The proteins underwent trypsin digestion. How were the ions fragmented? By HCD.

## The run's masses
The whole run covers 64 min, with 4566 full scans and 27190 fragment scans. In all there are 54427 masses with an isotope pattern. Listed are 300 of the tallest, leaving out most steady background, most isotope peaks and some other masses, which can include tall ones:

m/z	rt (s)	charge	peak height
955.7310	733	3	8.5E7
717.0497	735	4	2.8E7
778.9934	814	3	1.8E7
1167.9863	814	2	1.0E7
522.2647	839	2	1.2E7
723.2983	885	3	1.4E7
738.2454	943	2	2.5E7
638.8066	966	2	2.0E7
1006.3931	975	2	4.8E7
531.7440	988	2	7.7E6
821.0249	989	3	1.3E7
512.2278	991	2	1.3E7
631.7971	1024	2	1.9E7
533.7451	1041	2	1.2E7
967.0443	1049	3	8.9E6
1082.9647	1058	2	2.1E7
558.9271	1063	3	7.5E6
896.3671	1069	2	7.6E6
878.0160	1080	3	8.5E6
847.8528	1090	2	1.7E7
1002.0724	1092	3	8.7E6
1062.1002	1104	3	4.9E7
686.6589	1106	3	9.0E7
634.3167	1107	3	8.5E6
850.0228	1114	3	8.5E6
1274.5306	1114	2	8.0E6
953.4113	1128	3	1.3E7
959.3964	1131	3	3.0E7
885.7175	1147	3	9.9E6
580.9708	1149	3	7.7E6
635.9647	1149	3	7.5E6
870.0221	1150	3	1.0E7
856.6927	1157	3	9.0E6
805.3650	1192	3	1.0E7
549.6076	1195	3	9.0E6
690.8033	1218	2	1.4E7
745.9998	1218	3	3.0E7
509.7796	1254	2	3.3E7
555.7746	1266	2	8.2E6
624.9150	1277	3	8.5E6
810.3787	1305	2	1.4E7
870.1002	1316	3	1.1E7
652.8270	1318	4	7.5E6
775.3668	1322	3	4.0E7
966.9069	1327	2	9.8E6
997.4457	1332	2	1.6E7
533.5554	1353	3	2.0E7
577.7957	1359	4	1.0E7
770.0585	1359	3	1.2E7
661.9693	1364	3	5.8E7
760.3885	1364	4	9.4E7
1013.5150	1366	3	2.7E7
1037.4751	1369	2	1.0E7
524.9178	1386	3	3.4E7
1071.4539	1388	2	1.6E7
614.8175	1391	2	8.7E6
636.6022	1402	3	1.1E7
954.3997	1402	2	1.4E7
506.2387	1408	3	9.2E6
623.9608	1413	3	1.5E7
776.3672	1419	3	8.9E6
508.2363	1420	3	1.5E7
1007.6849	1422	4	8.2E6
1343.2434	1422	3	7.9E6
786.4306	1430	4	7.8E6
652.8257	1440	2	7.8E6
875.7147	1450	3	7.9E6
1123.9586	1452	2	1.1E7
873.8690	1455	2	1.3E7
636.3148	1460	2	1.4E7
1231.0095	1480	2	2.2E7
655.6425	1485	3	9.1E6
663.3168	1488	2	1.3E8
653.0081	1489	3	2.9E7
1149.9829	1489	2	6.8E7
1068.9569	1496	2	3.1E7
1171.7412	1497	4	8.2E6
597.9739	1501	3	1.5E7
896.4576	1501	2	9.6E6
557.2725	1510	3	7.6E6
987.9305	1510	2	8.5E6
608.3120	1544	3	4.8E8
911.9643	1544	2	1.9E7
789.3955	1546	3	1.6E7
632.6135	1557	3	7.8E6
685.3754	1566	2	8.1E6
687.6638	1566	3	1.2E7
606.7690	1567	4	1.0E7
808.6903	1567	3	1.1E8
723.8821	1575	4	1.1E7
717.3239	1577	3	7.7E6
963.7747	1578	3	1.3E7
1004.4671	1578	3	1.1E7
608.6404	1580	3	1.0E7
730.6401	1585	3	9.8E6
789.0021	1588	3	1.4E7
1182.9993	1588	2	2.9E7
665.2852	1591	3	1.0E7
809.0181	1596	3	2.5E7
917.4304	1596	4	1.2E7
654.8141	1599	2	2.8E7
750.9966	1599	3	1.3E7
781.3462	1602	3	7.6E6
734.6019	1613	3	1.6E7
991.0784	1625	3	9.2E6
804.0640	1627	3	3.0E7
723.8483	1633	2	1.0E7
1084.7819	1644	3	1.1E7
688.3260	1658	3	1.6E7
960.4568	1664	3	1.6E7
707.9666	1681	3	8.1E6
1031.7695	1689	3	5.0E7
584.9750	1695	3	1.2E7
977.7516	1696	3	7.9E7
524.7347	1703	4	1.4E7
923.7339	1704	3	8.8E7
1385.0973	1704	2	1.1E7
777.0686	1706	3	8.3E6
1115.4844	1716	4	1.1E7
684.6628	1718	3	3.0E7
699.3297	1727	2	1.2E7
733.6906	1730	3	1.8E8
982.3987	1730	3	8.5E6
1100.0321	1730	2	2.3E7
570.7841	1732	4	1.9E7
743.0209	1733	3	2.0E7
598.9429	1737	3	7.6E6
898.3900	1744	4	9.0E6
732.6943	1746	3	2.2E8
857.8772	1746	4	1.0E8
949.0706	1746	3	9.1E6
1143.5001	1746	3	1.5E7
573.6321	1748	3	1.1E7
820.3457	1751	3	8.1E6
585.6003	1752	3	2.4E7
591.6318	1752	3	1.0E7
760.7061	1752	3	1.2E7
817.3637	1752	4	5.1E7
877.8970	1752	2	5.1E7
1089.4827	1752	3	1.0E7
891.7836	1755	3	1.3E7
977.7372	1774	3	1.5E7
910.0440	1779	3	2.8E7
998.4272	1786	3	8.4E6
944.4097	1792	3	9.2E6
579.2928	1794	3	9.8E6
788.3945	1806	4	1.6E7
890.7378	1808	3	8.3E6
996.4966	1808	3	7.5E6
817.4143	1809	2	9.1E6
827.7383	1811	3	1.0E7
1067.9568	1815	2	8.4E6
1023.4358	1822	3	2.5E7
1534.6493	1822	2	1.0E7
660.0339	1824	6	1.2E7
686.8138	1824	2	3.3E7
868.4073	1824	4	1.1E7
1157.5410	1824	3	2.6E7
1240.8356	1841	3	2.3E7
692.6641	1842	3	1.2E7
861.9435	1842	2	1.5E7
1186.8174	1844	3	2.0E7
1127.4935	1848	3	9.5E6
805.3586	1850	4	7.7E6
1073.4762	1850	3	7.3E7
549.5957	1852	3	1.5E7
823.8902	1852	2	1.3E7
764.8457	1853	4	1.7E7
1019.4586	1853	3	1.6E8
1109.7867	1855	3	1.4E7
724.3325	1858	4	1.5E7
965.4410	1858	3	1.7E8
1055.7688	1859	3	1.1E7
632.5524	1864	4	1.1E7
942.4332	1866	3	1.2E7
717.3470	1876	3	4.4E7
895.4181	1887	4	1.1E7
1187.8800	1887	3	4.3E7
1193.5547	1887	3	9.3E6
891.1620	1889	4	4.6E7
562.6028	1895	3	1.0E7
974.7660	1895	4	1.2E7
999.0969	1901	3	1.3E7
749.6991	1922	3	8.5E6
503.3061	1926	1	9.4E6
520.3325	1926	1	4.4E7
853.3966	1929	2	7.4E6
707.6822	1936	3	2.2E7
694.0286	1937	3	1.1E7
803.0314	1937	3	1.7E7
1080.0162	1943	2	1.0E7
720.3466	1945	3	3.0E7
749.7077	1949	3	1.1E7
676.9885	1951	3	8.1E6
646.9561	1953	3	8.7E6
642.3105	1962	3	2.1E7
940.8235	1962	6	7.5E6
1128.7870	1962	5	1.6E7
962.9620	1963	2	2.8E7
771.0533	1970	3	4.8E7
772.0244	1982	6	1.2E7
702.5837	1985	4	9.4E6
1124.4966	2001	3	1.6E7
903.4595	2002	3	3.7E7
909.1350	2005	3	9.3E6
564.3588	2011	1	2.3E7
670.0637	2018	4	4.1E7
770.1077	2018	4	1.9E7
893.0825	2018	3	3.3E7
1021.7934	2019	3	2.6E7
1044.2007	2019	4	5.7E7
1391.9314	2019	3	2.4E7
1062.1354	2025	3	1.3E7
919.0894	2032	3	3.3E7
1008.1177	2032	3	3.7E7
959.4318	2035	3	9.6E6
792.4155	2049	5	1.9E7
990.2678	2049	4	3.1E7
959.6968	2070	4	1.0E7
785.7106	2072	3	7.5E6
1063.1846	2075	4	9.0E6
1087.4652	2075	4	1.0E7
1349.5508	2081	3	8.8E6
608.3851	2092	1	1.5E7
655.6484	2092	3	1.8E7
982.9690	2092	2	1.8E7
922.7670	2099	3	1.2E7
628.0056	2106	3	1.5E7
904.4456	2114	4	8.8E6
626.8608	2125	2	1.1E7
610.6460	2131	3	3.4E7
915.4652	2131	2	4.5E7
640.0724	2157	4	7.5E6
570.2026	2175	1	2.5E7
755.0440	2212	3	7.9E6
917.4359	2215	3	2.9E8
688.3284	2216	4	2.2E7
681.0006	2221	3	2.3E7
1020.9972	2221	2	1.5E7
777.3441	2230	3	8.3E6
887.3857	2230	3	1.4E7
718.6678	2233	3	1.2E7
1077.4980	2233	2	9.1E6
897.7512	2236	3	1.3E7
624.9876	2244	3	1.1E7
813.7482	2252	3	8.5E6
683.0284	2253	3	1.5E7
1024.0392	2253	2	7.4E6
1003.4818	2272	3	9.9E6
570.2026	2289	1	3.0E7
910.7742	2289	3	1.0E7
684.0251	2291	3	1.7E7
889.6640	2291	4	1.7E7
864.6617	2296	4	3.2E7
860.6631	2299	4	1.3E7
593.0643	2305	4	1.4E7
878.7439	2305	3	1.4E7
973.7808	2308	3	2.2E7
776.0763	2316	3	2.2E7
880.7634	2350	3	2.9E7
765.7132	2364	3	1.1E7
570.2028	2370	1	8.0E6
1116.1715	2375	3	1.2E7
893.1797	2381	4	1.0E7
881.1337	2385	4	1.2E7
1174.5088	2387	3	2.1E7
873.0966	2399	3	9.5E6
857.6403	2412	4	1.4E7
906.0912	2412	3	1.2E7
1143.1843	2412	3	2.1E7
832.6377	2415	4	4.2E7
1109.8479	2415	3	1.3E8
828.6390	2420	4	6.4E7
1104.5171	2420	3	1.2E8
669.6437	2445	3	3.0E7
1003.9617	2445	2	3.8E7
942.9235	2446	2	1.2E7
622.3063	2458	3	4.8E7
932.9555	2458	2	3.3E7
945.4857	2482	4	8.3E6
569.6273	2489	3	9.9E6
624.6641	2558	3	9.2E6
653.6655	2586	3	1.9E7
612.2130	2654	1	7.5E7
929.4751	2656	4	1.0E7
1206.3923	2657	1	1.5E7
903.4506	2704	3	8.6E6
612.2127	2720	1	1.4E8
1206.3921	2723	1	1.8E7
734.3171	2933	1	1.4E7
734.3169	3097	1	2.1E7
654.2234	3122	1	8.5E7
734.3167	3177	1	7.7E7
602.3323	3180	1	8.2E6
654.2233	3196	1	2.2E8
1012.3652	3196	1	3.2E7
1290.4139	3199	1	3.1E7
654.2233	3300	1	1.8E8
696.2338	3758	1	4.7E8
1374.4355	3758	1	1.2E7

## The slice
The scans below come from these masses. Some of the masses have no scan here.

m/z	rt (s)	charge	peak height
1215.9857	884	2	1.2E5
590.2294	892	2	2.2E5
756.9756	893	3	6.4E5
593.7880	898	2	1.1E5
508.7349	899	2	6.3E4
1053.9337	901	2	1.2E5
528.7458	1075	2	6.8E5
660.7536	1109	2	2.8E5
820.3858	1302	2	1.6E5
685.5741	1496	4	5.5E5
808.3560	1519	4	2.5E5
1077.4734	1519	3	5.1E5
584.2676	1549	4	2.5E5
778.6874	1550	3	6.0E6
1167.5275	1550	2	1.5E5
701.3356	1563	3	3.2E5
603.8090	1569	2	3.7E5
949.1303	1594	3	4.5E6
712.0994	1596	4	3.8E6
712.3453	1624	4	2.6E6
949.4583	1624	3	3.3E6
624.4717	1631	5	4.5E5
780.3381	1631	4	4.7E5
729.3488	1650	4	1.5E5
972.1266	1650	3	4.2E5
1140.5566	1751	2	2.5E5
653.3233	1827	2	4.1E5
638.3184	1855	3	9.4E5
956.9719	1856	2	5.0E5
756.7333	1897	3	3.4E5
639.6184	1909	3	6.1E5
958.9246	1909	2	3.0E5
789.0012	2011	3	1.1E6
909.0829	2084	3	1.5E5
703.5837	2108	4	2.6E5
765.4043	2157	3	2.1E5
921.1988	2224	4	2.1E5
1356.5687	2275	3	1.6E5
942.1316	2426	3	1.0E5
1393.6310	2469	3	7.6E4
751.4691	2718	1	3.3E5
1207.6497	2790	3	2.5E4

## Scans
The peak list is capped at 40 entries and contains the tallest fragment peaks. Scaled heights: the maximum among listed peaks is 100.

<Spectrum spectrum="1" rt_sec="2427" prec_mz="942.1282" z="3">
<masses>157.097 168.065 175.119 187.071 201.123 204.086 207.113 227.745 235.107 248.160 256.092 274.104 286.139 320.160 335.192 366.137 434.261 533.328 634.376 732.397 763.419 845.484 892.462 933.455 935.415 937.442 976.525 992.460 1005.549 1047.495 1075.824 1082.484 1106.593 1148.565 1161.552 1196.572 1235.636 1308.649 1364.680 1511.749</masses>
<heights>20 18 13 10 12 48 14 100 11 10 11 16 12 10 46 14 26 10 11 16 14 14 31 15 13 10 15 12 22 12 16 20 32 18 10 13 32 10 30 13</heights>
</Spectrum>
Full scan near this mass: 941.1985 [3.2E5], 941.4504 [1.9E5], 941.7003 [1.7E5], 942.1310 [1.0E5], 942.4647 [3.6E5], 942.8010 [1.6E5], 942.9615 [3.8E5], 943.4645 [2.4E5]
Fragment matches: b2+ at 157.10, y6+ at 732.40, y8+ at 976.53, y7+ at 845.48, y21++ at 1196.57, y1+ at 175.12, b3+ at 320.16
Call: VGYLAASQC[Carbamidomethyl]FHEGTDVIMLTTNQIR (confidence 0.90)
Likely co-fragmented peptide: VGESFEETLEETVVSTK (2+, m/z 942.46): y2+ at 248.16, b3+ at 286.14, y3+ at 335.19, y4+ at 434.26, y5+ at 533.33, y6+ at 634.38, y7+ at 763.42, y8+ at 892.46, b9+ at 992.46, y9+ at 1005.55, y10+ at 1106.59, y11+ at 1235.64, y12+ at 1364.68, y13+ at 1511.75

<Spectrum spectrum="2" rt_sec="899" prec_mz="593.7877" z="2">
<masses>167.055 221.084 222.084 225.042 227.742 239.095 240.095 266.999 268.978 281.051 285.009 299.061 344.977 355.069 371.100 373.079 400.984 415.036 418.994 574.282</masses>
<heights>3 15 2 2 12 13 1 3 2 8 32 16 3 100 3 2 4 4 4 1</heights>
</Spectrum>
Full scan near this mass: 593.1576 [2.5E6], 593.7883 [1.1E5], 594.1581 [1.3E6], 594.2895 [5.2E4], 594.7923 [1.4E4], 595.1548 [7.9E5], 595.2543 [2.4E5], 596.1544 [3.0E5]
Fragment matches: y5+ at 574.28
Call: IQENQPENSK (confidence 0.60); something unlisted (confidence 0.40)

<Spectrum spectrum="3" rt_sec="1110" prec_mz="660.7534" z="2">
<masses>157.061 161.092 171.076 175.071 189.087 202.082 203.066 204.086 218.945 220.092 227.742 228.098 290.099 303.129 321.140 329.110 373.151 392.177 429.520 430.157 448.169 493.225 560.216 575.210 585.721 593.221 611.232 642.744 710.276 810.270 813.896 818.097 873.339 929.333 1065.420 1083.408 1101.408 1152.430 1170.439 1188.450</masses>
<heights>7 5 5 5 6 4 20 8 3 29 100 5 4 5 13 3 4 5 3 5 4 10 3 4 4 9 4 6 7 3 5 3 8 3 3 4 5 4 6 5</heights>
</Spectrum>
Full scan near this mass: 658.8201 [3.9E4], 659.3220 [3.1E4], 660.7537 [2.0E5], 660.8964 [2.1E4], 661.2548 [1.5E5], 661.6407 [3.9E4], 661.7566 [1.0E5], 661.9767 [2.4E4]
Fragment matches: y2+ at 220.09, b2+ at 203.07, y3+ at 321.14, y5+ at 493.23, b6-H2O+ at 593.22, y8+ at 873.34, y7+ at 710.28, b12-H2O+ at 1170.44, TS internal at 189.09, b5-H2O+ at 430.16, b11+ at 1101.41, y3-H2O+ at 303.13, TS-CO internal at 161.09, TS-H2O internal at 171.08, b12+ at 1188.45, a2+ at 175.07, y4+ at 392.18, b6+ at 611.23, b5+ at 448.17, b3+ at 290.10, b11-H2O+ at 1083.41, y2-H2O+ at 202.08, b9+ at 929.33, b4-H2O+ at 329.11, b8-H2O+ at 810.27
Call: SDSGTYGC[Carbamidomethyl]TATSN (confidence 0.99)

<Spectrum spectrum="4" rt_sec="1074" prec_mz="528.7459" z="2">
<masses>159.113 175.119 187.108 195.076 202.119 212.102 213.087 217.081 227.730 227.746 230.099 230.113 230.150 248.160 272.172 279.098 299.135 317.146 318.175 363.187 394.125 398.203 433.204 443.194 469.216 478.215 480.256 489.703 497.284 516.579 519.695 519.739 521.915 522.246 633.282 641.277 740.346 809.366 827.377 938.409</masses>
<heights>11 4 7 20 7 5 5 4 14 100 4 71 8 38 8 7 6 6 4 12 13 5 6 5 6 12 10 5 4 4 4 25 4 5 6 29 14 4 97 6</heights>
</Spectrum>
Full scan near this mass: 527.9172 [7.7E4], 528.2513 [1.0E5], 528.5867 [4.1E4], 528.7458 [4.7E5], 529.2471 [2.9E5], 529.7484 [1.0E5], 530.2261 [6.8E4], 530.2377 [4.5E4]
Fragment matches: y7+ at 827.38, b2+ at 230.11, y2+ at 248.16, y5+ at 641.28, precursor-H2O++ at 519.74, y6+ at 740.35, YDD internal at 394.13, y4+ at 478.22, y3+ at 363.19, SV-CO internal at 159.11, y2-H2O+ at 230.15, YD internal at 279.10, SV internal at 187.11, a2+ at 202.12, b3+ at 317.15, y8-NH3+ at 938.41, y8-H2O++ at 469.22, b3-H2O+ at 299.14, b2-NH3+ at 213.09, b2-H2O+ at 212.10, b4-H2O+ at 398.20, y7-H2O+ at 809.37, DT internal at 217.08
Call: TQSVYDDTK (confidence 0.99)

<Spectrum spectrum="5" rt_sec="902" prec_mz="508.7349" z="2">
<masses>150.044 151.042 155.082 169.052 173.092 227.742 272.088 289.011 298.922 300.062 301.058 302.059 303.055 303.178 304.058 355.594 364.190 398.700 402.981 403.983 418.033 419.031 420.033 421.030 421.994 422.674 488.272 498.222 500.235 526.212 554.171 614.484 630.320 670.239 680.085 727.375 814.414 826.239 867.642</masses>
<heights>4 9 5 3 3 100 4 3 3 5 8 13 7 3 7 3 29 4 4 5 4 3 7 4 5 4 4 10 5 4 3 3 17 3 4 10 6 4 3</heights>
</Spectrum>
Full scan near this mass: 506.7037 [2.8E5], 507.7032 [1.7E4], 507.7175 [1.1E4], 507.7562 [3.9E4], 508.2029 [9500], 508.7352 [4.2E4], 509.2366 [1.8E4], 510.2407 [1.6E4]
Fragment matches: y6++ at 364.19, y5+ at 630.32, y6+ at 727.38, y7+ at 814.41, y7-H2O++ at 398.70, b3-H2O+ at 272.09, y2+ at 303.18
Call: DSSPPTEQR (confidence 0.98)

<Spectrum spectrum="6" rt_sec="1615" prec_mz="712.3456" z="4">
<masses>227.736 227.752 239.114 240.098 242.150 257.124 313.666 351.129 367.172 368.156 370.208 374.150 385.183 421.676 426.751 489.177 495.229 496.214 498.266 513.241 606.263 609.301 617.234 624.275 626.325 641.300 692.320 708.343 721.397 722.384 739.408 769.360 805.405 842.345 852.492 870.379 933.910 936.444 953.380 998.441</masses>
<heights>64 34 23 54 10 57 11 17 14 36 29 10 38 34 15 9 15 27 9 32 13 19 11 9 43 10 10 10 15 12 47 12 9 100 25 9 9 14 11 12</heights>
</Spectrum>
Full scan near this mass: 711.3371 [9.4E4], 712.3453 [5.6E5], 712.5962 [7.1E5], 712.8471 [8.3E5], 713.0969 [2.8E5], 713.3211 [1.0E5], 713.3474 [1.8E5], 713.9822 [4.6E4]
Fragment matches: y7+ at 842.35, b2+ at 257.12, b2-NH3+ at 240.10, b6+ at 739.41, b5+ at 626.33, b3+ at 385.18, b3-NH3+ at 368.16, y7++ at 421.68, b4+ at 513.24, QQL internal at 370.21, b4-NH3+ at 496.21, b7+ at 852.49, b2-H2O+ at 239.11, b5-NH3+ at 609.30, b6-H2O+ at 721.40, b4-H2O+ at 495.23, b3-H2O+ at 367.17, PQQN[Deamidated]H internal at 606.26, b6-NH3+ at 722.38, y5+ at 617.23, y8-NH3+ at 953.38, QL internal at 242.15, y3+ at 374.15, QQQL internal at 498.27, y15++ at 933.91, y4+ at 489.18
Call: QQQQLLIQQQQQQQQQPQQN[Deamidated]HMS (confidence 0.95)

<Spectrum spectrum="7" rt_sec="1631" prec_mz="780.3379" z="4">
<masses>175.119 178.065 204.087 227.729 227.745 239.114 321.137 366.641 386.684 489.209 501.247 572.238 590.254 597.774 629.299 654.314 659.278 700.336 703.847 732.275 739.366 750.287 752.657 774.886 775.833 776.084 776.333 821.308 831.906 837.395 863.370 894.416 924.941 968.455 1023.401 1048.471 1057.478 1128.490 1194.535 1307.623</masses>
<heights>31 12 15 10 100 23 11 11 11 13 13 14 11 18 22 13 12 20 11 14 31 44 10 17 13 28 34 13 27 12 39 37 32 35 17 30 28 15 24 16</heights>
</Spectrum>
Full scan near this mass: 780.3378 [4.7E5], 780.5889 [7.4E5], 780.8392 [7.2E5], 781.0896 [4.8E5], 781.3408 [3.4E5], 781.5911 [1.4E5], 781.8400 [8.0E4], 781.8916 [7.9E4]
Fragment matches: b6+ at 750.29, b7+ at 863.37, y9+ at 894.42, y19++ at 968.46, precursor-NH3++++ isotope at 776.33, y18++ at 924.94, y1+ at 175.12, y14++ at 739.37, y20++ at 1048.47, y10+ at 1057.48, precursor-NH3++++ at 776.08, y16++ at 831.91, y11+ at 1194.54, b2+ at 239.11, y6+ at 629.30, y7+ at 700.34, y11++ at 597.77, y15++ at 774.89, b8+ at 1023.40, y12+ at 1307.62, y21++ at 1128.49, b6-H2O+ at 732.28, y12++ at 654.31, b4+ at 489.21, b14++ at 821.31, precursor-H2O++++ at 775.83, y8+ at 837.40, b6-H2O++ at 366.64, b5+ at 590.25, y13++ at 703.85, y21+++ at 752.66
Call: HTSYTC[Carbamidomethyl]IC[Carbamidomethyl]C[Carbamidomethyl]SGENAAVLHYGHAGAPNDR (confidence 0.99)

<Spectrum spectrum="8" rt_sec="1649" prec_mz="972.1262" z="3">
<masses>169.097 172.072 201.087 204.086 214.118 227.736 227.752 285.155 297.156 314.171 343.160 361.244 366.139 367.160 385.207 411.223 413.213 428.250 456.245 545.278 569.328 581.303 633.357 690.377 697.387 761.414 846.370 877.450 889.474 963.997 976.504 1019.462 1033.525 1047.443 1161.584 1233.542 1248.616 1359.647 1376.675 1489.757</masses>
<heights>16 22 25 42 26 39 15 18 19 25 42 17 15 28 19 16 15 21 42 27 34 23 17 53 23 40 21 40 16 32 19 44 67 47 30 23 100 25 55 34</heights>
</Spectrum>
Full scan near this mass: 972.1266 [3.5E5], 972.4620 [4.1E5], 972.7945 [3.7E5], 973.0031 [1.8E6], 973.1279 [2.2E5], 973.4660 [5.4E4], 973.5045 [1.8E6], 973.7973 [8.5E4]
Fragment matches: y12+ at 1047.44, y23++ at 1019.46, b9+ at 877.45, PPGD internal at 367.16, y7+ at 545.28, b6+ at 581.30, y14+ at 1233.54, b2+ at 172.07, y10+ at 846.37, QPA internal at 297.16, b3+ at 285.16, b4+ at 413.21
Call: GNLQPAPAQPPGDPAAQASVSNGEDAGGGAGR (confidence 0.90)
Likely co-fragmented peptide: AAAELLQSQGSQAGGSQTLK (2+, m/z 973.00): b3+ at 214.12, b4+ at 343.16, y3+ at 361.24, b5+ at 456.25, b6+ at 569.33, y6+ at 633.36, y7+ at 690.38, b7+ at 697.39, y8+ at 761.41, y9+ at 889.47, y10+ at 976.50, y11+ at 1033.53, y12+ at 1161.58, y13+ at 1248.62, y14+ at 1376.68, y15+ at 1489.76

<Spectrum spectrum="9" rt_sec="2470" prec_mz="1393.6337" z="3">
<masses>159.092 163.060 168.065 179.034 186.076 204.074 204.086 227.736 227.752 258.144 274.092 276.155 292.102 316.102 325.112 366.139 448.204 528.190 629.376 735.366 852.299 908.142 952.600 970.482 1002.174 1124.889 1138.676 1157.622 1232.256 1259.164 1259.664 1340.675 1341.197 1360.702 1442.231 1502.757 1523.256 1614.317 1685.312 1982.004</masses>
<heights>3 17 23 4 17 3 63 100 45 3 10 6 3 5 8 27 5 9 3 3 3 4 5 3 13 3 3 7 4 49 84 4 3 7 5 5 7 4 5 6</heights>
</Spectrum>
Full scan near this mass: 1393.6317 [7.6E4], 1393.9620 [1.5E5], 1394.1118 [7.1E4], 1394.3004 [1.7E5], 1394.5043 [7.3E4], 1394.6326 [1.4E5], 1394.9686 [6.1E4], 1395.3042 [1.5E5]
Fragment matches: Y1++ isotope at 1259.66, HexNAc oxonium at 204.09, Y1++ at 1259.16, HexHexNAc oxonium at 366.14, HexNAc-2H2O oxonium at 168.07, HexNAc-H2O oxonium at 186.08, Hex2HexNAc oxonium at 528.19, Y0++ at 1157.62, Y2++ at 1360.70, y2+ at 276.16, y4+ at 448.20, b8+ at 952.60, y2-H2O+ at 258.14, b9+ at 1138.68, b5+ at 629.38, W immonium at 159.09
Call: RPYIVPILWLNETGTIGDEK with an N-glycan of about 1865 Da, composition not settled (confidence 0.90)

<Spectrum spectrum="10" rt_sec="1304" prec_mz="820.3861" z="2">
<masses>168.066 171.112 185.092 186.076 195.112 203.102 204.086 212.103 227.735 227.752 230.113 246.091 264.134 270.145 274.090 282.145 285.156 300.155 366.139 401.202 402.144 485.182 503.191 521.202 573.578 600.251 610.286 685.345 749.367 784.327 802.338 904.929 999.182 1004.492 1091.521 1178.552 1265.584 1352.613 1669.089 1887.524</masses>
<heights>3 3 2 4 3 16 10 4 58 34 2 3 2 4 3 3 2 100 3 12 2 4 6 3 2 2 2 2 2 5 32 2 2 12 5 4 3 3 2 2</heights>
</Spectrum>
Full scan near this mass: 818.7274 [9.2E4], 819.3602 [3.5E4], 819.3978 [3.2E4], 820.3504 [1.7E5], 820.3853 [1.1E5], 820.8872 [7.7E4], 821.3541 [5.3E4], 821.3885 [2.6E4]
Fragment matches: y10+ at 1004.49, y11+ at 1091.52, b3-H2O+ at 270.15, y12+ at 1178.55, y13+ at 1265.58, y14+ at 1352.61, y7+ at 749.37
Call: SSLSSSSPSAGDTVTEK (confidence 0.90)

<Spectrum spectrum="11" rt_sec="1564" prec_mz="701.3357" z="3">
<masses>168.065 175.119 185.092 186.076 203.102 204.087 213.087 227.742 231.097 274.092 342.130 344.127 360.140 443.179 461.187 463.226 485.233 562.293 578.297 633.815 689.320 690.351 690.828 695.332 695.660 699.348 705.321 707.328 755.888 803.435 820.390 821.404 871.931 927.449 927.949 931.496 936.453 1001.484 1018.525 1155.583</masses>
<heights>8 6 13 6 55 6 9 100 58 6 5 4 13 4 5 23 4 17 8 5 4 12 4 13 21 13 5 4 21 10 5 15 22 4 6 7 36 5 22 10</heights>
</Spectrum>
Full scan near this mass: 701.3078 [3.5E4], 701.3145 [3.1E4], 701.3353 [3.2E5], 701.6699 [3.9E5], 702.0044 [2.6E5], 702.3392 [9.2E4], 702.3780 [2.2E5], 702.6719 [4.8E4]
Fragment matches: b2+ at 231.10, a2+ at 203.10, y16++ at 936.45, y4+ at 463.23, y15++ at 871.93, y9+ at 1018.53, precursor-NH3+++ at 695.66, y13++ at 755.89, y5+ at 562.29, y14++ at 821.40, precursor-H2O+++ at 695.33, b3+ at 360.14, y12++ at 699.35, y6+ at 690.35, y7+ at 803.44, y10+ at 1155.58, b2-H2O+ at 213.09, y10++ at 578.30, y8+ at 931.50, y1+ at 175.12, y16-NH3++ at 927.95, b4+ at 461.19, b3-H2O+ at 342.13, b14++ at 820.39, y11-NH3++ at 633.82, y16-H2O++ at 927.45, y12-NH3++ at 690.83, b4-H2O+ at 443.18
Call: TEETMLNQHSQLQVSSNR (confidence 0.99)

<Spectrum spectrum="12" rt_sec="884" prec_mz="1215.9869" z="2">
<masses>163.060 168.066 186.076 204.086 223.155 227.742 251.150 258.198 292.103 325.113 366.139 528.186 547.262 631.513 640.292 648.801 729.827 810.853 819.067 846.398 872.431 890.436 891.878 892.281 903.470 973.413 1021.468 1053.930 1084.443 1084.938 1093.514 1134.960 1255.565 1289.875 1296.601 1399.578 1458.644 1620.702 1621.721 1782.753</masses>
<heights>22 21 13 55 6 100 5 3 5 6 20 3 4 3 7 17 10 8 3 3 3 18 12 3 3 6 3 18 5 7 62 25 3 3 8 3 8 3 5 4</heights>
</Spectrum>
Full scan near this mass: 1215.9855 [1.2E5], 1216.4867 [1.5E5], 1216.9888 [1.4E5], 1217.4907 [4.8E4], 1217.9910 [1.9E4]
Fragment matches: no ion series assigned
Call: no reliable match

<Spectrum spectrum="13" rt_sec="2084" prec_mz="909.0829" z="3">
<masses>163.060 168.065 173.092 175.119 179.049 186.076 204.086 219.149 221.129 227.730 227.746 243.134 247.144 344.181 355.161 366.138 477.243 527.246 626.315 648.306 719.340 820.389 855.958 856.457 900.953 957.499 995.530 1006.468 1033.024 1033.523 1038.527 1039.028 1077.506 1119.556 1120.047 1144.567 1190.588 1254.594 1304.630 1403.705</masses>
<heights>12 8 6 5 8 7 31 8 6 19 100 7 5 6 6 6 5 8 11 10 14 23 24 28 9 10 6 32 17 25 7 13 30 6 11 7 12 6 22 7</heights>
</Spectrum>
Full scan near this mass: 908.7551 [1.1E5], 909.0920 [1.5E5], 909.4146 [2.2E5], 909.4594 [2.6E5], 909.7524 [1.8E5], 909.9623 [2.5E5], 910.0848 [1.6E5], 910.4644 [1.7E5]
Fragment matches: y1+ at 179.05, a2+ at 219.15, b2+ at 247.14
Call: FVTAVATGGPDNQVHFEGYQVSNQC[Carbamidomethyl] (confidence 0.40); something unlisted (confidence 0.60)

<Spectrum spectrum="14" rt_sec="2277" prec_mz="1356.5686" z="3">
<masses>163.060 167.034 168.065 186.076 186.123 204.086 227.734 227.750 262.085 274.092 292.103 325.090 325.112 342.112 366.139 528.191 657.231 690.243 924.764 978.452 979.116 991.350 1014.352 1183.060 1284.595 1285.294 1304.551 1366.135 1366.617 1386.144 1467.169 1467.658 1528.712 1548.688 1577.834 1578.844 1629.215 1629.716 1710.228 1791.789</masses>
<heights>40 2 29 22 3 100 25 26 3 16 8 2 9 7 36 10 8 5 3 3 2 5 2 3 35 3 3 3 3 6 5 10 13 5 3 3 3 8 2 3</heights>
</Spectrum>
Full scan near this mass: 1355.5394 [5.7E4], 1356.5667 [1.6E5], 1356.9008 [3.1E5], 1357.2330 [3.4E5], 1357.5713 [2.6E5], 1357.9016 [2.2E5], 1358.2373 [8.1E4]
Fragment matches: no ion series assigned
Call: no peptide assigned

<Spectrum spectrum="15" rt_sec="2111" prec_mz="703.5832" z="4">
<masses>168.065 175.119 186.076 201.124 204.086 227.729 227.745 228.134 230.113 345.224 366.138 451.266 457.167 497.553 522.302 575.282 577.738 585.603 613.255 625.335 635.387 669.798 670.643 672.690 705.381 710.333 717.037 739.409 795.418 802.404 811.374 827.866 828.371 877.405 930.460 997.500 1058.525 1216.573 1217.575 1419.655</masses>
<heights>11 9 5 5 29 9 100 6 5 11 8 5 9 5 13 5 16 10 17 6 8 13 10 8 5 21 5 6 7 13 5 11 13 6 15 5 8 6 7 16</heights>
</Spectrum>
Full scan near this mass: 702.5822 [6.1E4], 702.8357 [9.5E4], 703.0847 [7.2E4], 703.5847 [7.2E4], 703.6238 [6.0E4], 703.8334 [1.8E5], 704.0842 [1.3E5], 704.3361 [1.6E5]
Fragment matches: b10++ at 613.26, b9++ at 577.74, y8+ at 930.46, b11++ at 669.80, b14++ isotope at 828.37, y7+ at 802.40, b14++ at 827.87, y3+ at 345.22, b17+++ at 670.64, b7++ at 457.17, y1+ at 175.12, y9+ at 1058.53, b15++ at 877.41, y5+ at 575.28
Call: HC[Carbamidomethyl]AYEHDIQALSTQVQQVQDDGLR (confidence 0.90)

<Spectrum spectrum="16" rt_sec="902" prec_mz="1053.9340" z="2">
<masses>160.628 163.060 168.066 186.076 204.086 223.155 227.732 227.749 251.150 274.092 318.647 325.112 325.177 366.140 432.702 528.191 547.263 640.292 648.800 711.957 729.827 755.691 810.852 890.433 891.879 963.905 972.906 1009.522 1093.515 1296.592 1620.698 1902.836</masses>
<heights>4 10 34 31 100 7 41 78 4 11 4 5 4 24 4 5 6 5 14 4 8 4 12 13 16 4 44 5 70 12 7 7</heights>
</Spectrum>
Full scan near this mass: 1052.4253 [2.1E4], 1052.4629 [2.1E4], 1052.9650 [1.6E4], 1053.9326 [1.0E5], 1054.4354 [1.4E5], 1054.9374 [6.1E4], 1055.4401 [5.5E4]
Fragment matches: no ion series assigned
Call: no reliable match

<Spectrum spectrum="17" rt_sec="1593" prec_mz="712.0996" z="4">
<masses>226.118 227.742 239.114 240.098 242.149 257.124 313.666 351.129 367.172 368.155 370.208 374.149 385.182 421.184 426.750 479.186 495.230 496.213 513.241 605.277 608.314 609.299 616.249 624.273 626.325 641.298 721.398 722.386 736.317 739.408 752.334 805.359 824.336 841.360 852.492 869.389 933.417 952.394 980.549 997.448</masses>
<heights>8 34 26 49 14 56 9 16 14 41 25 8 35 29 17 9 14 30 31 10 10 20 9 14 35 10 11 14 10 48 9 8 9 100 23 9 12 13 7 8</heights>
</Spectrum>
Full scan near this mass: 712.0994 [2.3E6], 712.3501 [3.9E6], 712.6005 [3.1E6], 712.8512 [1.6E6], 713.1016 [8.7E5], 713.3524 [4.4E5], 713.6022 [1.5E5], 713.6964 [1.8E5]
Compared with scan 6, the neutral mass is about 0.98 Da lighter. Shared peaks include that scan's b2+, b3+, b4+, b5+, b6+, b7+ and y3+. Shifted by that mass, divided by the ion's charge: that scan's y5+ to 616.25, y7+ to 841.36, y7++ to 421.18, y15++ to 933.42.
Fragment matches: y7+ at 841.36, b2+ at 257.12, b2-NH3+ at 240.10, b6+ at 739.41, b3-NH3+ at 368.16, b5+ at 626.33, b3+ at 385.18, b4+ at 513.24, b4-NH3+ at 496.21, y7++ at 421.18, b2-H2O+ at 239.11, QQL internal at 370.21, b7+ at 852.49, b5-NH3+ at 609.30, b4-H2O+ at 495.23, b6-NH3+ at 722.39, b3-H2O+ at 367.17, QL internal at 242.15, y8-NH3+ at 952.39, y15++ at 933.42, b6-H2O+ at 721.40, b5-H2O+ at 608.31, PQQNH internal at 605.28, PQQNHM internal at 736.32, y14++ at 869.39, y7-NH3+ at 824.34, y5+ at 616.25, QP internal at 226.12, y16++ at 997.45, y13++ at 805.36, y3+ at 374.15, b8+ at 980.55
Call: QQQQLLIQQQQQQQQQPQQNHMS (confidence 0.99)

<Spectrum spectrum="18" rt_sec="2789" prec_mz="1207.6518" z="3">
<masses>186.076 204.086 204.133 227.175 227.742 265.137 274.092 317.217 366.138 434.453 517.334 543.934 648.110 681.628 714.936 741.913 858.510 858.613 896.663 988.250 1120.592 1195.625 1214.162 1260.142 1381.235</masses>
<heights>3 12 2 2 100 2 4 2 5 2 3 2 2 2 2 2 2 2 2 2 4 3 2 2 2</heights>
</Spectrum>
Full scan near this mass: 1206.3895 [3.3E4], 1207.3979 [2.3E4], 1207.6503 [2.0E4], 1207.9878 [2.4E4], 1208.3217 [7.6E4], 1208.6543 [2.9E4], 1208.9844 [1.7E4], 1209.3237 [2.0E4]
Fragment matches: y11+ at 1120.59, y5+ at 517.33, b12+ at 1195.63, b2+ at 227.18, y2+ at 204.13, y3+ at 317.22
Call: LIAPVADDETAVPNNKITVVGVGQVGMAC[Carbamidomethyl]AISILGK (confidence 0.60); something unlisted (confidence 0.40)

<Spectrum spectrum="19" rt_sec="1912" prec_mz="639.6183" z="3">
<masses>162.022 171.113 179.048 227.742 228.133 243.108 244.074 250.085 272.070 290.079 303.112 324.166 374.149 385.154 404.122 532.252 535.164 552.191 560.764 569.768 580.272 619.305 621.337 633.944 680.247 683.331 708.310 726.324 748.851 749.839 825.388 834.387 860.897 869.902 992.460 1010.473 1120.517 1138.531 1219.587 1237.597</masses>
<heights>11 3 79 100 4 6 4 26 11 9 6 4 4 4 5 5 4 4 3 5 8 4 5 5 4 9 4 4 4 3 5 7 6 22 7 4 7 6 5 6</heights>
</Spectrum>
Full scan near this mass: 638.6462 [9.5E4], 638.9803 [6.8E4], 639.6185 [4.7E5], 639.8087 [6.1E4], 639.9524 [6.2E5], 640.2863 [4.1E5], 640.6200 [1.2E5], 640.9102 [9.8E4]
Fragment matches: y1+ at 179.05, y2+ at 250.09, b17++ at 869.90, b2-H2O+ at 272.07, b2+ at 290.08, b13++ at 683.33, b9-H2O+ at 992.46, b16++ at 834.39, b11-H2O+ at 1120.52, GNA internal at 243.11, b12+ at 1237.60, b11+ at 1138.53, b17-H2O++ at 860.90, MGN internal at 303.11, b11++ at 569.77, y4-NH3+ at 404.12, b10-H2O++ at 532.25, b12-H2O+ at 1219.59, precursor-NH3+++ at 633.94, b7+ at 825.39, MGNA internal at 374.15, b14++ at 748.85, SVH internal at 324.17, y6+ at 680.25, y5-NH3+ at 535.16, VQ internal at 228.13, b12++ at 619.31, b6+ at 726.32, b3-H2O+ at 385.15, b6-H2O+ at 708.31, b9+ at 1010.47, y5+ at 552.19, b11-H2O++ at 560.76
Call: EC[Carbamidomethyl]ISVHVGQAGVQMGNAC[Carbamidomethyl] (confidence 0.99)

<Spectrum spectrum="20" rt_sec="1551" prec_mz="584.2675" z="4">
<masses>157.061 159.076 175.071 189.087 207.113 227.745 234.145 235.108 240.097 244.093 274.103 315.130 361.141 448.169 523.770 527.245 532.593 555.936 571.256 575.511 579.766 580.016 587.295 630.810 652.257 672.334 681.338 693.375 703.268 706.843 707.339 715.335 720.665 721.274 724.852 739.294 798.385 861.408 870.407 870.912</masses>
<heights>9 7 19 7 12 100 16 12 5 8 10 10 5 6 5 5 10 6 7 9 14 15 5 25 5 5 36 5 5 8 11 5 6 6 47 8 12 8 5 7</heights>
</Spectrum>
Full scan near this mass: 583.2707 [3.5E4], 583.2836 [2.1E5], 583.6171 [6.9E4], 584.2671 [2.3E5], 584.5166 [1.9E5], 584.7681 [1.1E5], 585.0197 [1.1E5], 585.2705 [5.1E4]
Fragment matches: y14++ at 724.85, y13++ at 681.34, y12++ at 630.81, b2+ at 175.07, y2+ at 234.15, precursor-NH3++++ at 580.02, precursor-H2O++++ at 579.77, SF-CO internal at 207.11, y15++ at 798.39, SF internal at 235.11, y15+++ at 532.59, SAD internal at 274.10, b4-H2O+ at 315.13, b2-H2O+ at 157.06, b3-H2O+ at 244.09, b8+ at 739.29, y17-H2O++ at 861.41, SA internal at 159.08, ST internal at 189.09, y17++ isotope at 870.91, b5+ at 448.17, b8-H2O+ at 721.27, y21+++ at 720.67, y7+ at 693.38, y17++ at 870.41, y11++ at 587.30, b7+ at 652.26, y13-H2O++ at 672.33
Call: SSSADFGSFSTSQSHQTASTVSK (confidence 0.99)

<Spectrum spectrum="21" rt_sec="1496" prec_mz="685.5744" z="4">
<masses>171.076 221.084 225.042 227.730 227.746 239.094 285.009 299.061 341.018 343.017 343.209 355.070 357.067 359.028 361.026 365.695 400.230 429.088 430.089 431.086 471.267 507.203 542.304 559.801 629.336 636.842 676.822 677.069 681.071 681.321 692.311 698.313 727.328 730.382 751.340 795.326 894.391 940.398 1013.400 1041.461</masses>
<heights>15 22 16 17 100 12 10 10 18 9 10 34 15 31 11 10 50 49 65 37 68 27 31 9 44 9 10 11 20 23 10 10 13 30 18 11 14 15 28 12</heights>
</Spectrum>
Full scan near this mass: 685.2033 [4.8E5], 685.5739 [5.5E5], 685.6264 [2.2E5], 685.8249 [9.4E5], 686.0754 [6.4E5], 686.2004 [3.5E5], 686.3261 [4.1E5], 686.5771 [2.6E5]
Fragment matches: y5+ at 471.27, y4+ at 400.23, y7+ at 629.34, y6+ at 542.30, y8+ at 730.38, precursor-NH3++++ at 681.32, precursor-H2O++++ at 681.07, b18-NH3++ at 940.40, y8++ at 365.70, y3+ at 343.21
Call: QSSDSELMAQQHHATSTGLTSAAGPAR (confidence 0.60); something unlisted (confidence 0.40)

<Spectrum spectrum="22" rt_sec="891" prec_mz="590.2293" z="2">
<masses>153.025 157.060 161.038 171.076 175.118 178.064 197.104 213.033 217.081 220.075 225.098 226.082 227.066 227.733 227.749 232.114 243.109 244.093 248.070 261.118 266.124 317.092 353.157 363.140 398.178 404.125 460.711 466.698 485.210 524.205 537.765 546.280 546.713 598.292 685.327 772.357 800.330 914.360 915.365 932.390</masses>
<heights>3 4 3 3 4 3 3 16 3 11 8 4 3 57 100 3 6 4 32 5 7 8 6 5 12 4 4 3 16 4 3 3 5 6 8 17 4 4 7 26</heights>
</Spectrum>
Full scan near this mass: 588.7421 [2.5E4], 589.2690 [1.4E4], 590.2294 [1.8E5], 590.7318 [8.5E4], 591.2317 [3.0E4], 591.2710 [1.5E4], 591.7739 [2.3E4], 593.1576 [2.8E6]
Fragment matches: b2+ at 248.07, y8+ at 932.39, y7+ at 772.36, y4+ at 485.21, y3+ at 398.18, a2+ at 220.08, y6+ at 685.33, y8-NH3+ at 915.37, y5+ at 598.29, y2-H2O+ at 243.11, SHQ internal at 353.16, y9++ at 546.71, y2+ at 261.12, b9++ at 524.21, y2-NH3+ at 244.09, y8++ at 466.70
Call: SC[Carbamidomethyl]C[Carbamidomethyl]SSISHQN (confidence 0.99)

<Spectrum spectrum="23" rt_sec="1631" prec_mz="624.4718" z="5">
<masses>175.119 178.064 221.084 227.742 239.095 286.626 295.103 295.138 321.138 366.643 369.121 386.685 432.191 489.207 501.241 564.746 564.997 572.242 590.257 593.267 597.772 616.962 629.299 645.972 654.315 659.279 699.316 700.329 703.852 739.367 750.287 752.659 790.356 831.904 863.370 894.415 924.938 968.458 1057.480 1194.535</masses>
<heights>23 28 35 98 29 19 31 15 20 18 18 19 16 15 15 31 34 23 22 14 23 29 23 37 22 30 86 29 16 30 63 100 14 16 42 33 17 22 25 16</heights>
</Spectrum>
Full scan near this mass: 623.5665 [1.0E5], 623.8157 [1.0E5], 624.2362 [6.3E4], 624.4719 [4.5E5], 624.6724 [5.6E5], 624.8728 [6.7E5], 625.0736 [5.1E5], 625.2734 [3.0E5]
The same neutral mass as scan 7, in a different charge state and at about the same time. The peaks in common include scan 7's y11++, y12++, y13++, y14++, y16++, y18++, y19++ and y21+++.
Fragment matches: y21+++ at 752.66, y20+++ at 699.32, b6+ at 750.29, b7+ at 863.37, y19+++ at 645.97, y9+ at 894.42, y14++ at 739.37, y18+++ at 616.96, y7+ at 700.33, y10+ at 1057.48, y6+ at 629.30, y1+ at 175.12, b5-H2O+ at 572.24, y11++ at 597.77, y12++ at 654.32, b5+ at 590.26, y19++ at 968.46, b5-H2O++ at 286.63, b6-H2O++ at 366.64, y18++ at 924.94, y13++ at 703.85, y16++ at 831.90, b7++ at 432.19, y11+ at 1194.54, b4+ at 489.21, y4+ at 501.24, y22+++ at 790.36
Call: HTSYTC[Carbamidomethyl]IC[Carbamidomethyl]C[Carbamidomethyl]SGENAAVLHYGHAGAPNDR (confidence 0.99)

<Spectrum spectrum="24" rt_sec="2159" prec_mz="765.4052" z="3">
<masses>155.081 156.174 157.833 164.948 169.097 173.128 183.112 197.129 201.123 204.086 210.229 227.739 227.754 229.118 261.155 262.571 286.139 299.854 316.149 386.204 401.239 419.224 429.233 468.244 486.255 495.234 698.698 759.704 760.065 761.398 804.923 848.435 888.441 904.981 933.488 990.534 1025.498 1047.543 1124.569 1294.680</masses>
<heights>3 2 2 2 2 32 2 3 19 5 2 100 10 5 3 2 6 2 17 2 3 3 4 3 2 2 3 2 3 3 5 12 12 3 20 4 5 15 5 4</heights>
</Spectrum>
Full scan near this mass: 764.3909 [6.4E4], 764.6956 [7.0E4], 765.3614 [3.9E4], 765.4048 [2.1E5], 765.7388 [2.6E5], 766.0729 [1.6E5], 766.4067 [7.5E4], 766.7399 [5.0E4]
Fragment matches: a2+ at 173.13, y19++ at 933.49, b2+ at 201.12, b3+ at 316.15, y21++ at 1047.54, y17++ at 848.44, y9+ at 888.44, DLG internal at 286.14, y16++ at 804.92, y10+ at 1025.50, DL internal at 229.12, y11+ at 1124.57, b4+ at 429.23, y13+ at 1294.68, a4+ at 401.24, y21+++ at 698.70, y4+ at 419.22, y2+ at 261.16, y18++ at 904.98, b5-H2O+ at 468.24, y15++ at 761.40, b2-H2O+ at 183.11, b5+ at 486.26, SNIA internal at 386.20
Call: TVDLGLSSNIAVVHPSLGDSANK (confidence 0.99)

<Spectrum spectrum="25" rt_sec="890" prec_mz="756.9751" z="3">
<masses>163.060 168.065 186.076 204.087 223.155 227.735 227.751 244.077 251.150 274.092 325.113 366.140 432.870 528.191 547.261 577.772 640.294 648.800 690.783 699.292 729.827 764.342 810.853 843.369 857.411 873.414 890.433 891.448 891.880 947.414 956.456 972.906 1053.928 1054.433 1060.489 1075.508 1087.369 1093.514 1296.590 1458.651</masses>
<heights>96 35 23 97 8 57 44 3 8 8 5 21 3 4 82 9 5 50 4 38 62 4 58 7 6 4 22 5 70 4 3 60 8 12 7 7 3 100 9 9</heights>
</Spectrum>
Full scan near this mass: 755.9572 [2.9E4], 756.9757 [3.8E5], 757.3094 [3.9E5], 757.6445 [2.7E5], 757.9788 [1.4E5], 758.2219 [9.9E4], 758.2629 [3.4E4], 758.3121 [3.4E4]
Fragment matches: no ion series assigned
Call: no peptide assigned

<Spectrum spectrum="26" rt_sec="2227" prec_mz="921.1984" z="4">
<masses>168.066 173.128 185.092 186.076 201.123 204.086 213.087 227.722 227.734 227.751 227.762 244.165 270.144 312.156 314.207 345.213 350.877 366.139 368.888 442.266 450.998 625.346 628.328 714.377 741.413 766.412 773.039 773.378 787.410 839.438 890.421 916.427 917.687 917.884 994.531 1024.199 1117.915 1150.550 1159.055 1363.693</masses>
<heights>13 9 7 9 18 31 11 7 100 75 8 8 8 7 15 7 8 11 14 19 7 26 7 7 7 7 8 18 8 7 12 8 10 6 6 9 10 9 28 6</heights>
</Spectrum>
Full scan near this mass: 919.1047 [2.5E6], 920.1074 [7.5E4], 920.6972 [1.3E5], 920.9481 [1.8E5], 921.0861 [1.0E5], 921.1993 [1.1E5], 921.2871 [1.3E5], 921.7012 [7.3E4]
Fragment matches: y22++ at 1159.06, y4+ at 442.27, b2+ at 201.12, y22+++ isotope at 773.38, b3+ at 314.21, a2+ at 173.13, y22-NH3++ at 1150.55, y22+++ at 773.04, y3+ at 345.21, y7+ at 714.38, PDV internal at 312.16
Call: SLLLADSN[Deamidated]GYTNLPDVVQPSHSPTENSQGQSPPTK picked at isotope +2 (confidence 0.45); SLLLADSNGYTN[Deamidated]LPDVVQPSHSPTENSQGQSPPTK picked at isotope +2 (confidence 0.10); something unlisted (confidence 0.45)

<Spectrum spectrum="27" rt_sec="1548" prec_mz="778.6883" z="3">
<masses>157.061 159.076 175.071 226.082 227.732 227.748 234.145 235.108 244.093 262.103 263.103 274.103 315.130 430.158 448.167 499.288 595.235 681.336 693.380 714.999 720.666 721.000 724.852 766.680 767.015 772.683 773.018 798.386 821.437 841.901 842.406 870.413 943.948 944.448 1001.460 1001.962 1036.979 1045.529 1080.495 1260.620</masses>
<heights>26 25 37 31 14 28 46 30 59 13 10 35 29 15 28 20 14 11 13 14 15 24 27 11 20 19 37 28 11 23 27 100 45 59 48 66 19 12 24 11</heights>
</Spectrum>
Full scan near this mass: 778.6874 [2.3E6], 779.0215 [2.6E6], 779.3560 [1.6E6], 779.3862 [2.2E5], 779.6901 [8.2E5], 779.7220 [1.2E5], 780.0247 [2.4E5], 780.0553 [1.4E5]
The same neutral mass as scan 20, at another charge and at about the same time. Shared peaks include that scan's b5+, y2+, y7+, y13++, y14++, y15++, y17++ and y21+++.
Fragment matches: y17++ at 870.41, y19++ isotope at 1001.96, b3-H2O+ at 244.09, y18++ isotope at 944.45, y19++ at 1001.46, y2+ at 234.15, y18++ at 943.95, precursor-NH3+++ at 773.02, b2+ at 175.07, SAD internal at 274.10, SF internal at 235.11, b4-H2O+ at 315.13, y15++ at 798.39, b5+ at 448.17, y14++ at 724.85, y16++ isotope at 842.41, b2-H2O+ at 157.06, SA internal at 159.08, y21++ at 1080.50, y21+++ isotope at 721.00, y16++ at 841.90, precursor-H2O+++ at 772.68, y20++ at 1036.98, b5-H2O+ at 430.16, y21+++ at 720.67, b6+ at 595.24, y7+ at 693.38, b3+ at 262.10, y10+ at 1045.53, y13++ at 681.34, y8+ at 821.44, y12+ at 1260.62, DF internal at 263.10
Call: SSSADFGSFSTSQSHQTASTVSK (confidence 0.99)

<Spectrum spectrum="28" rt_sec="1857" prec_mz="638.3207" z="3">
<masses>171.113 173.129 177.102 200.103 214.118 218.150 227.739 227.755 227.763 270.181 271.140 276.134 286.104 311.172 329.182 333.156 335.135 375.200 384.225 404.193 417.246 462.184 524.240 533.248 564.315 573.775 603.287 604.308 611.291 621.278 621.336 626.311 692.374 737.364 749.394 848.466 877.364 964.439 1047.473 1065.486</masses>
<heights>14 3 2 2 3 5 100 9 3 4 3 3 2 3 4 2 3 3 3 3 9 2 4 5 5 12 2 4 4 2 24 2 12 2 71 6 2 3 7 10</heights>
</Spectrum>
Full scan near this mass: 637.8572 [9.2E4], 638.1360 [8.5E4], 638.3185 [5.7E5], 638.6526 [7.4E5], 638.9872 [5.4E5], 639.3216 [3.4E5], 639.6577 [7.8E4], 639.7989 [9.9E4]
Fragment matches: y8+ at 749.39, y6+ at 621.34, b2+ at 171.11, y7+ at 692.37, b11+ at 1065.49, y4+ at 417.25, b11-H2O+ at 1047.47, y9+ at 848.47, y5+ at 564.32, y2+ at 218.15, b3+ at 270.18, y3-NH3+ at 329.18, b6+ at 604.31, b10+ at 964.44, GFAQ internal at 404.19, AGF internal at 276.13, NGY internal at 335.14, y8++ at 375.20, VNG internal at 271.14, y6++ at 311.17, VN internal at 214.12, b4+ at 384.23, AQ internal at 200.10, GAGF internal at 333.16
Call: AVVNGYSASDTVGAGFAQAK (confidence 0.99)

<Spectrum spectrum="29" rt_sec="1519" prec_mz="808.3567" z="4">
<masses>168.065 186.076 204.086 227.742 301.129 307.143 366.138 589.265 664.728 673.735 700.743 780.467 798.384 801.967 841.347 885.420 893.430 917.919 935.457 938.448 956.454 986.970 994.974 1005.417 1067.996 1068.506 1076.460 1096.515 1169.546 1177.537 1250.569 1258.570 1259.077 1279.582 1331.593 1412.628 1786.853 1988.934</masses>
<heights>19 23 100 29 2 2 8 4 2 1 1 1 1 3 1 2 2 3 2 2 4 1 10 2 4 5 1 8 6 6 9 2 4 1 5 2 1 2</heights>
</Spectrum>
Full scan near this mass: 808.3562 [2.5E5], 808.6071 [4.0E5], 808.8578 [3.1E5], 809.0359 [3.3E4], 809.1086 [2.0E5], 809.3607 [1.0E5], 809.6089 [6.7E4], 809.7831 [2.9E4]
Fragment matches: HexNAc oxonium at 204.09, HexNAc-H2O oxonium at 186.08, HexNAc-2H2O oxonium at 168.07, Y1++ at 994.97, HexHexNAc oxonium at 366.14, Y2++ at 1096.52, Y3++ at 1177.54, Y2+Fuc++ at 1169.55, Y1+Fuc++ isotope at 1068.51, Y4++ isotope at 1259.08, b9+ at 956.45, Y1+Fuc++ at 1068.00, Y3++++ at 589.27, b8+ at 885.42, y2+ at 307.14, Y4++ at 1258.57, Y1+ at 1988.93, Y0++ at 893.43, b9-H2O+ at 938.45, b7+ at 798.38
Call: LNQASFHSAPNVN[Glycan:HexNAc4Hex3Fuc1]VC[Carbamidomethyl]K (confidence 0.90)

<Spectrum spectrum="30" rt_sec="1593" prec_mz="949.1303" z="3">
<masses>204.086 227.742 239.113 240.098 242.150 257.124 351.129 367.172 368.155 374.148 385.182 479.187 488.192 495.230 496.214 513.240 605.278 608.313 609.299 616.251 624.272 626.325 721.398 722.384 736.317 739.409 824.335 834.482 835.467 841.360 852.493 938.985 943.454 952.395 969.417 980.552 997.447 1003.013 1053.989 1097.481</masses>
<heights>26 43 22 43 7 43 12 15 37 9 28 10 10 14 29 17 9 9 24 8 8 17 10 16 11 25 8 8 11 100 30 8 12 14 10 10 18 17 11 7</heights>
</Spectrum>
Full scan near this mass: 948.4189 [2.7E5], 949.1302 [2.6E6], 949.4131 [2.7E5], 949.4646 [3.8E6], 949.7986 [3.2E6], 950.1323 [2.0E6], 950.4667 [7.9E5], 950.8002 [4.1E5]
The same neutral mass as scan 17, in a different charge state and at about the same time. Shared peaks include scan 17's b5+, b6+, b7+, b8+, y3+, y5+, y7+ and y16++.
Fragment matches: y7+ at 841.36, b2+ at 257.12, b2-NH3+ at 240.10, b3-NH3+ at 368.16, b7+ at 852.49, b4-NH3+ at 496.21, b3+ at 385.18, b6+ at 739.41, b5-NH3+ at 609.30, b2-H2O+ at 239.11, y16++ at 997.45, b4+ at 513.24, b5+ at 626.33, b6-NH3+ at 722.38, b3-H2O+ at 367.17, b4-H2O+ at 495.23, y8-NH3+ at 952.40, precursor-NH3+++ at 943.45, PQQNHM internal at 736.32, y17++ at 1053.99, b7-NH3+ at 835.47, y4+ at 488.19, b8+ at 980.55, y8+ at 969.42, b6-H2O+ at 721.40, b5-H2O+ at 608.31, y3+ at 374.15, PQQNH internal at 605.28, y7-NH3+ at 824.34, b7-H2O+ at 834.48, y5+ at 616.25, y9+ at 1097.48, QL internal at 242.15
Call: QQQQLLIQQQQQQQQQPQQNHMS (confidence 0.99)

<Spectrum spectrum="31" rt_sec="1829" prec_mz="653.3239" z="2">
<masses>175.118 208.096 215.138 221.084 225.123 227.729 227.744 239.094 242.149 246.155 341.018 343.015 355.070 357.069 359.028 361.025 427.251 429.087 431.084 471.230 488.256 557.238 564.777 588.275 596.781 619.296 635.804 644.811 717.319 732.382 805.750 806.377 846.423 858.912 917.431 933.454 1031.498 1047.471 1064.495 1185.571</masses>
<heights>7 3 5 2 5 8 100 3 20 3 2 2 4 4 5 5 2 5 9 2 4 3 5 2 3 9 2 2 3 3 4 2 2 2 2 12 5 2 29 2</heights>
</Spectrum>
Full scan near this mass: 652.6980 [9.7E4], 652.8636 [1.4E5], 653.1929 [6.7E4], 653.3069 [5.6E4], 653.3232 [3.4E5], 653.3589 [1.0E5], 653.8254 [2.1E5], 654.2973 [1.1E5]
Fragment matches: y9+ at 1064.50, b2+ at 242.15, y8+ at 933.45, y5+ at 619.30, y1+ at 175.12, b2-NH3+ at 225.12, y4+ at 488.26, y6+ at 732.38, y10++ at 596.78, y2+ at 246.16, b5-NH3+ at 557.24, y9-NH3+ at 1047.47, y4-NH3+ at 471.23, y7+ at 846.42, precursor-NH3++ at 644.81
Call: IQMSNLMNQAR (confidence 0.99)

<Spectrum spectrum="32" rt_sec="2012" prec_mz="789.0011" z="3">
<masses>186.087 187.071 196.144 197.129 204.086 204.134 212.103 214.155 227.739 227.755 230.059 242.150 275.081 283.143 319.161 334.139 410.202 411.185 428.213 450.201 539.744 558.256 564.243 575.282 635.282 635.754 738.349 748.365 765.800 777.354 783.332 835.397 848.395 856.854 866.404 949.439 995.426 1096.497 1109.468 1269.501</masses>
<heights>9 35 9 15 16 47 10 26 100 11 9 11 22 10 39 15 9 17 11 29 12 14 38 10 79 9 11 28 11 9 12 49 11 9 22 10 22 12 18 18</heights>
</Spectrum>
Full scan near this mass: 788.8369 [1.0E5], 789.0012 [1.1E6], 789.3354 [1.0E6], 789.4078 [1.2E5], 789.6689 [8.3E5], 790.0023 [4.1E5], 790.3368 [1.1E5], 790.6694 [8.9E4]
Fragment matches: y6+ at 635.28, y8+ at 835.40, y2+ at 204.13, y3+ at 319.16, y5+ at 564.24, GE internal at 187.07, y4+ at 450.20, y7+ at 748.37, a2+ at 214.16, y9+ at 995.43, C[Carbamidomethyl]N internal at 275.08, b8+ at 866.40, y11+ at 1269.50, y10+ at 1109.47, b4-NH3+ at 411.19, GEF internal at 334.14, b5-NH3+ at 558.26, precursor-NH3+++ at 783.33, b10+ at 1096.50, b6+ at 738.35, b8-H2O+ at 848.40, b4+ at 428.21, b2+ at 242.15, b5+ at 575.28, b9-H2O+ at 949.44, b4-H2O+ at 410.20, b7-H2O+ at 777.35, AN internal at 186.09
Call: QIGEFYGATEC[Carbamidomethyl]NC[Carbamidomethyl]SIANMDGK (confidence 0.99)

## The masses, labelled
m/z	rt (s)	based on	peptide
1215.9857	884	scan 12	not assigned
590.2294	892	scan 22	SC[Carbamidomethyl]C[Carbamidomethyl]SSISHQN
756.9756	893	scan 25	not assigned
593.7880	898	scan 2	IQENQPENSK (uncertain)
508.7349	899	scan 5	DSSPPTEQR
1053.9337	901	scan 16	not assigned
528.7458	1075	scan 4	TQSVYDDTK
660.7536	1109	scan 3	SDSGTYGC[Carbamidomethyl]TATSN
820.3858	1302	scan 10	SSLSSSSPSAGDTVTEK
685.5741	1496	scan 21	QSSDSELMAQQHHATSTGLTSAAGPAR (uncertain)
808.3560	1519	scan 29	LNQASFHSAPNVN[Glycan:HexNAc4Hex3Fuc1]VC[Carbamidomethyl]K
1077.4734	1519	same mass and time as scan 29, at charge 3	LNQASFHSAPNVN[Glycan:HexNAc4Hex3Fuc1]VC[Carbamidomethyl]K
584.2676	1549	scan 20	SSSADFGSFSTSQSHQTASTVSK
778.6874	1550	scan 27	SSSADFGSFSTSQSHQTASTVSK
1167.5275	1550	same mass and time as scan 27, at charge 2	SSSADFGSFSTSQSHQTASTVSK
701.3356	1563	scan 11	TEETMLNQHSQLQVSSNR
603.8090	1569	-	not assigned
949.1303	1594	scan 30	QQQQLLIQQQQQQQQQPQQNHMS
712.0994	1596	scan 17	QQQQLLIQQQQQQQQQPQQNHMS
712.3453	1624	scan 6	QQQQLLIQQQQQQQQQPQQN[Deamidated]HMS
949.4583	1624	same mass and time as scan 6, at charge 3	QQQQLLIQQQQQQQQQPQQN[Deamidated]HMS
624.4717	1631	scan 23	HTSYTC[Carbamidomethyl]IC[Carbamidomethyl]C[Carbamidomethyl]SGENAAVLHYGHAGAPNDR
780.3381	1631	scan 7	HTSYTC[Carbamidomethyl]IC[Carbamidomethyl]C[Carbamidomethyl]SGENAAVLHYGHAGAPNDR
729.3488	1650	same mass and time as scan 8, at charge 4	GNLQPAPAQPPGDPAAQASVSNGEDAGGGAGR
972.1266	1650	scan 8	GNLQPAPAQPPGDPAAQASVSNGEDAGGGAGR
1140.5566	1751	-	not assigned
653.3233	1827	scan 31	IQMSNLMNQAR
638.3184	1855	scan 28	AVVNGYSASDTVGAGFAQAK
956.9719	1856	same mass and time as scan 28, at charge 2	AVVNGYSASDTVGAGFAQAK
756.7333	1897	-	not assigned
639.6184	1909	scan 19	EC[Carbamidomethyl]ISVHVGQAGVQMGNAC[Carbamidomethyl]
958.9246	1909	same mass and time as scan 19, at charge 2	EC[Carbamidomethyl]ISVHVGQAGVQMGNAC[Carbamidomethyl]
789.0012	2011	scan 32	QIGEFYGATEC[Carbamidomethyl]NC[Carbamidomethyl]SIANMDGK
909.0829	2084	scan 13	FVTAVATGGPDNQVHFEGYQVSNQC[Carbamidomethyl] (only a guess)
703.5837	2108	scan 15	HC[Carbamidomethyl]AYEHDIQALSTQVQQVQDDGLR
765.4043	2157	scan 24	TVDLGLSSNIAVVHPSLGDSANK
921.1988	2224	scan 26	SLLLADSN[Deamidated]GYTNLPDVVQPSHSPTENSQGQSPPTK picked at isotope +2 (only a guess)
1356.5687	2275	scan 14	not assigned
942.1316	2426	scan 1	VGYLAASQC[Carbamidomethyl]FHEGTDVIMLTTNQIR
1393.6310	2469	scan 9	RPYIVPILWLNETGTIGDEK carrying about 1865 Da of N-glycan of unsettled composition
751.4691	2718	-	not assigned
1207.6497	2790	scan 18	LIAPVADDETAVPNNKITVVGVGQVGMAC[Carbamidomethyl]AISILGK (uncertain)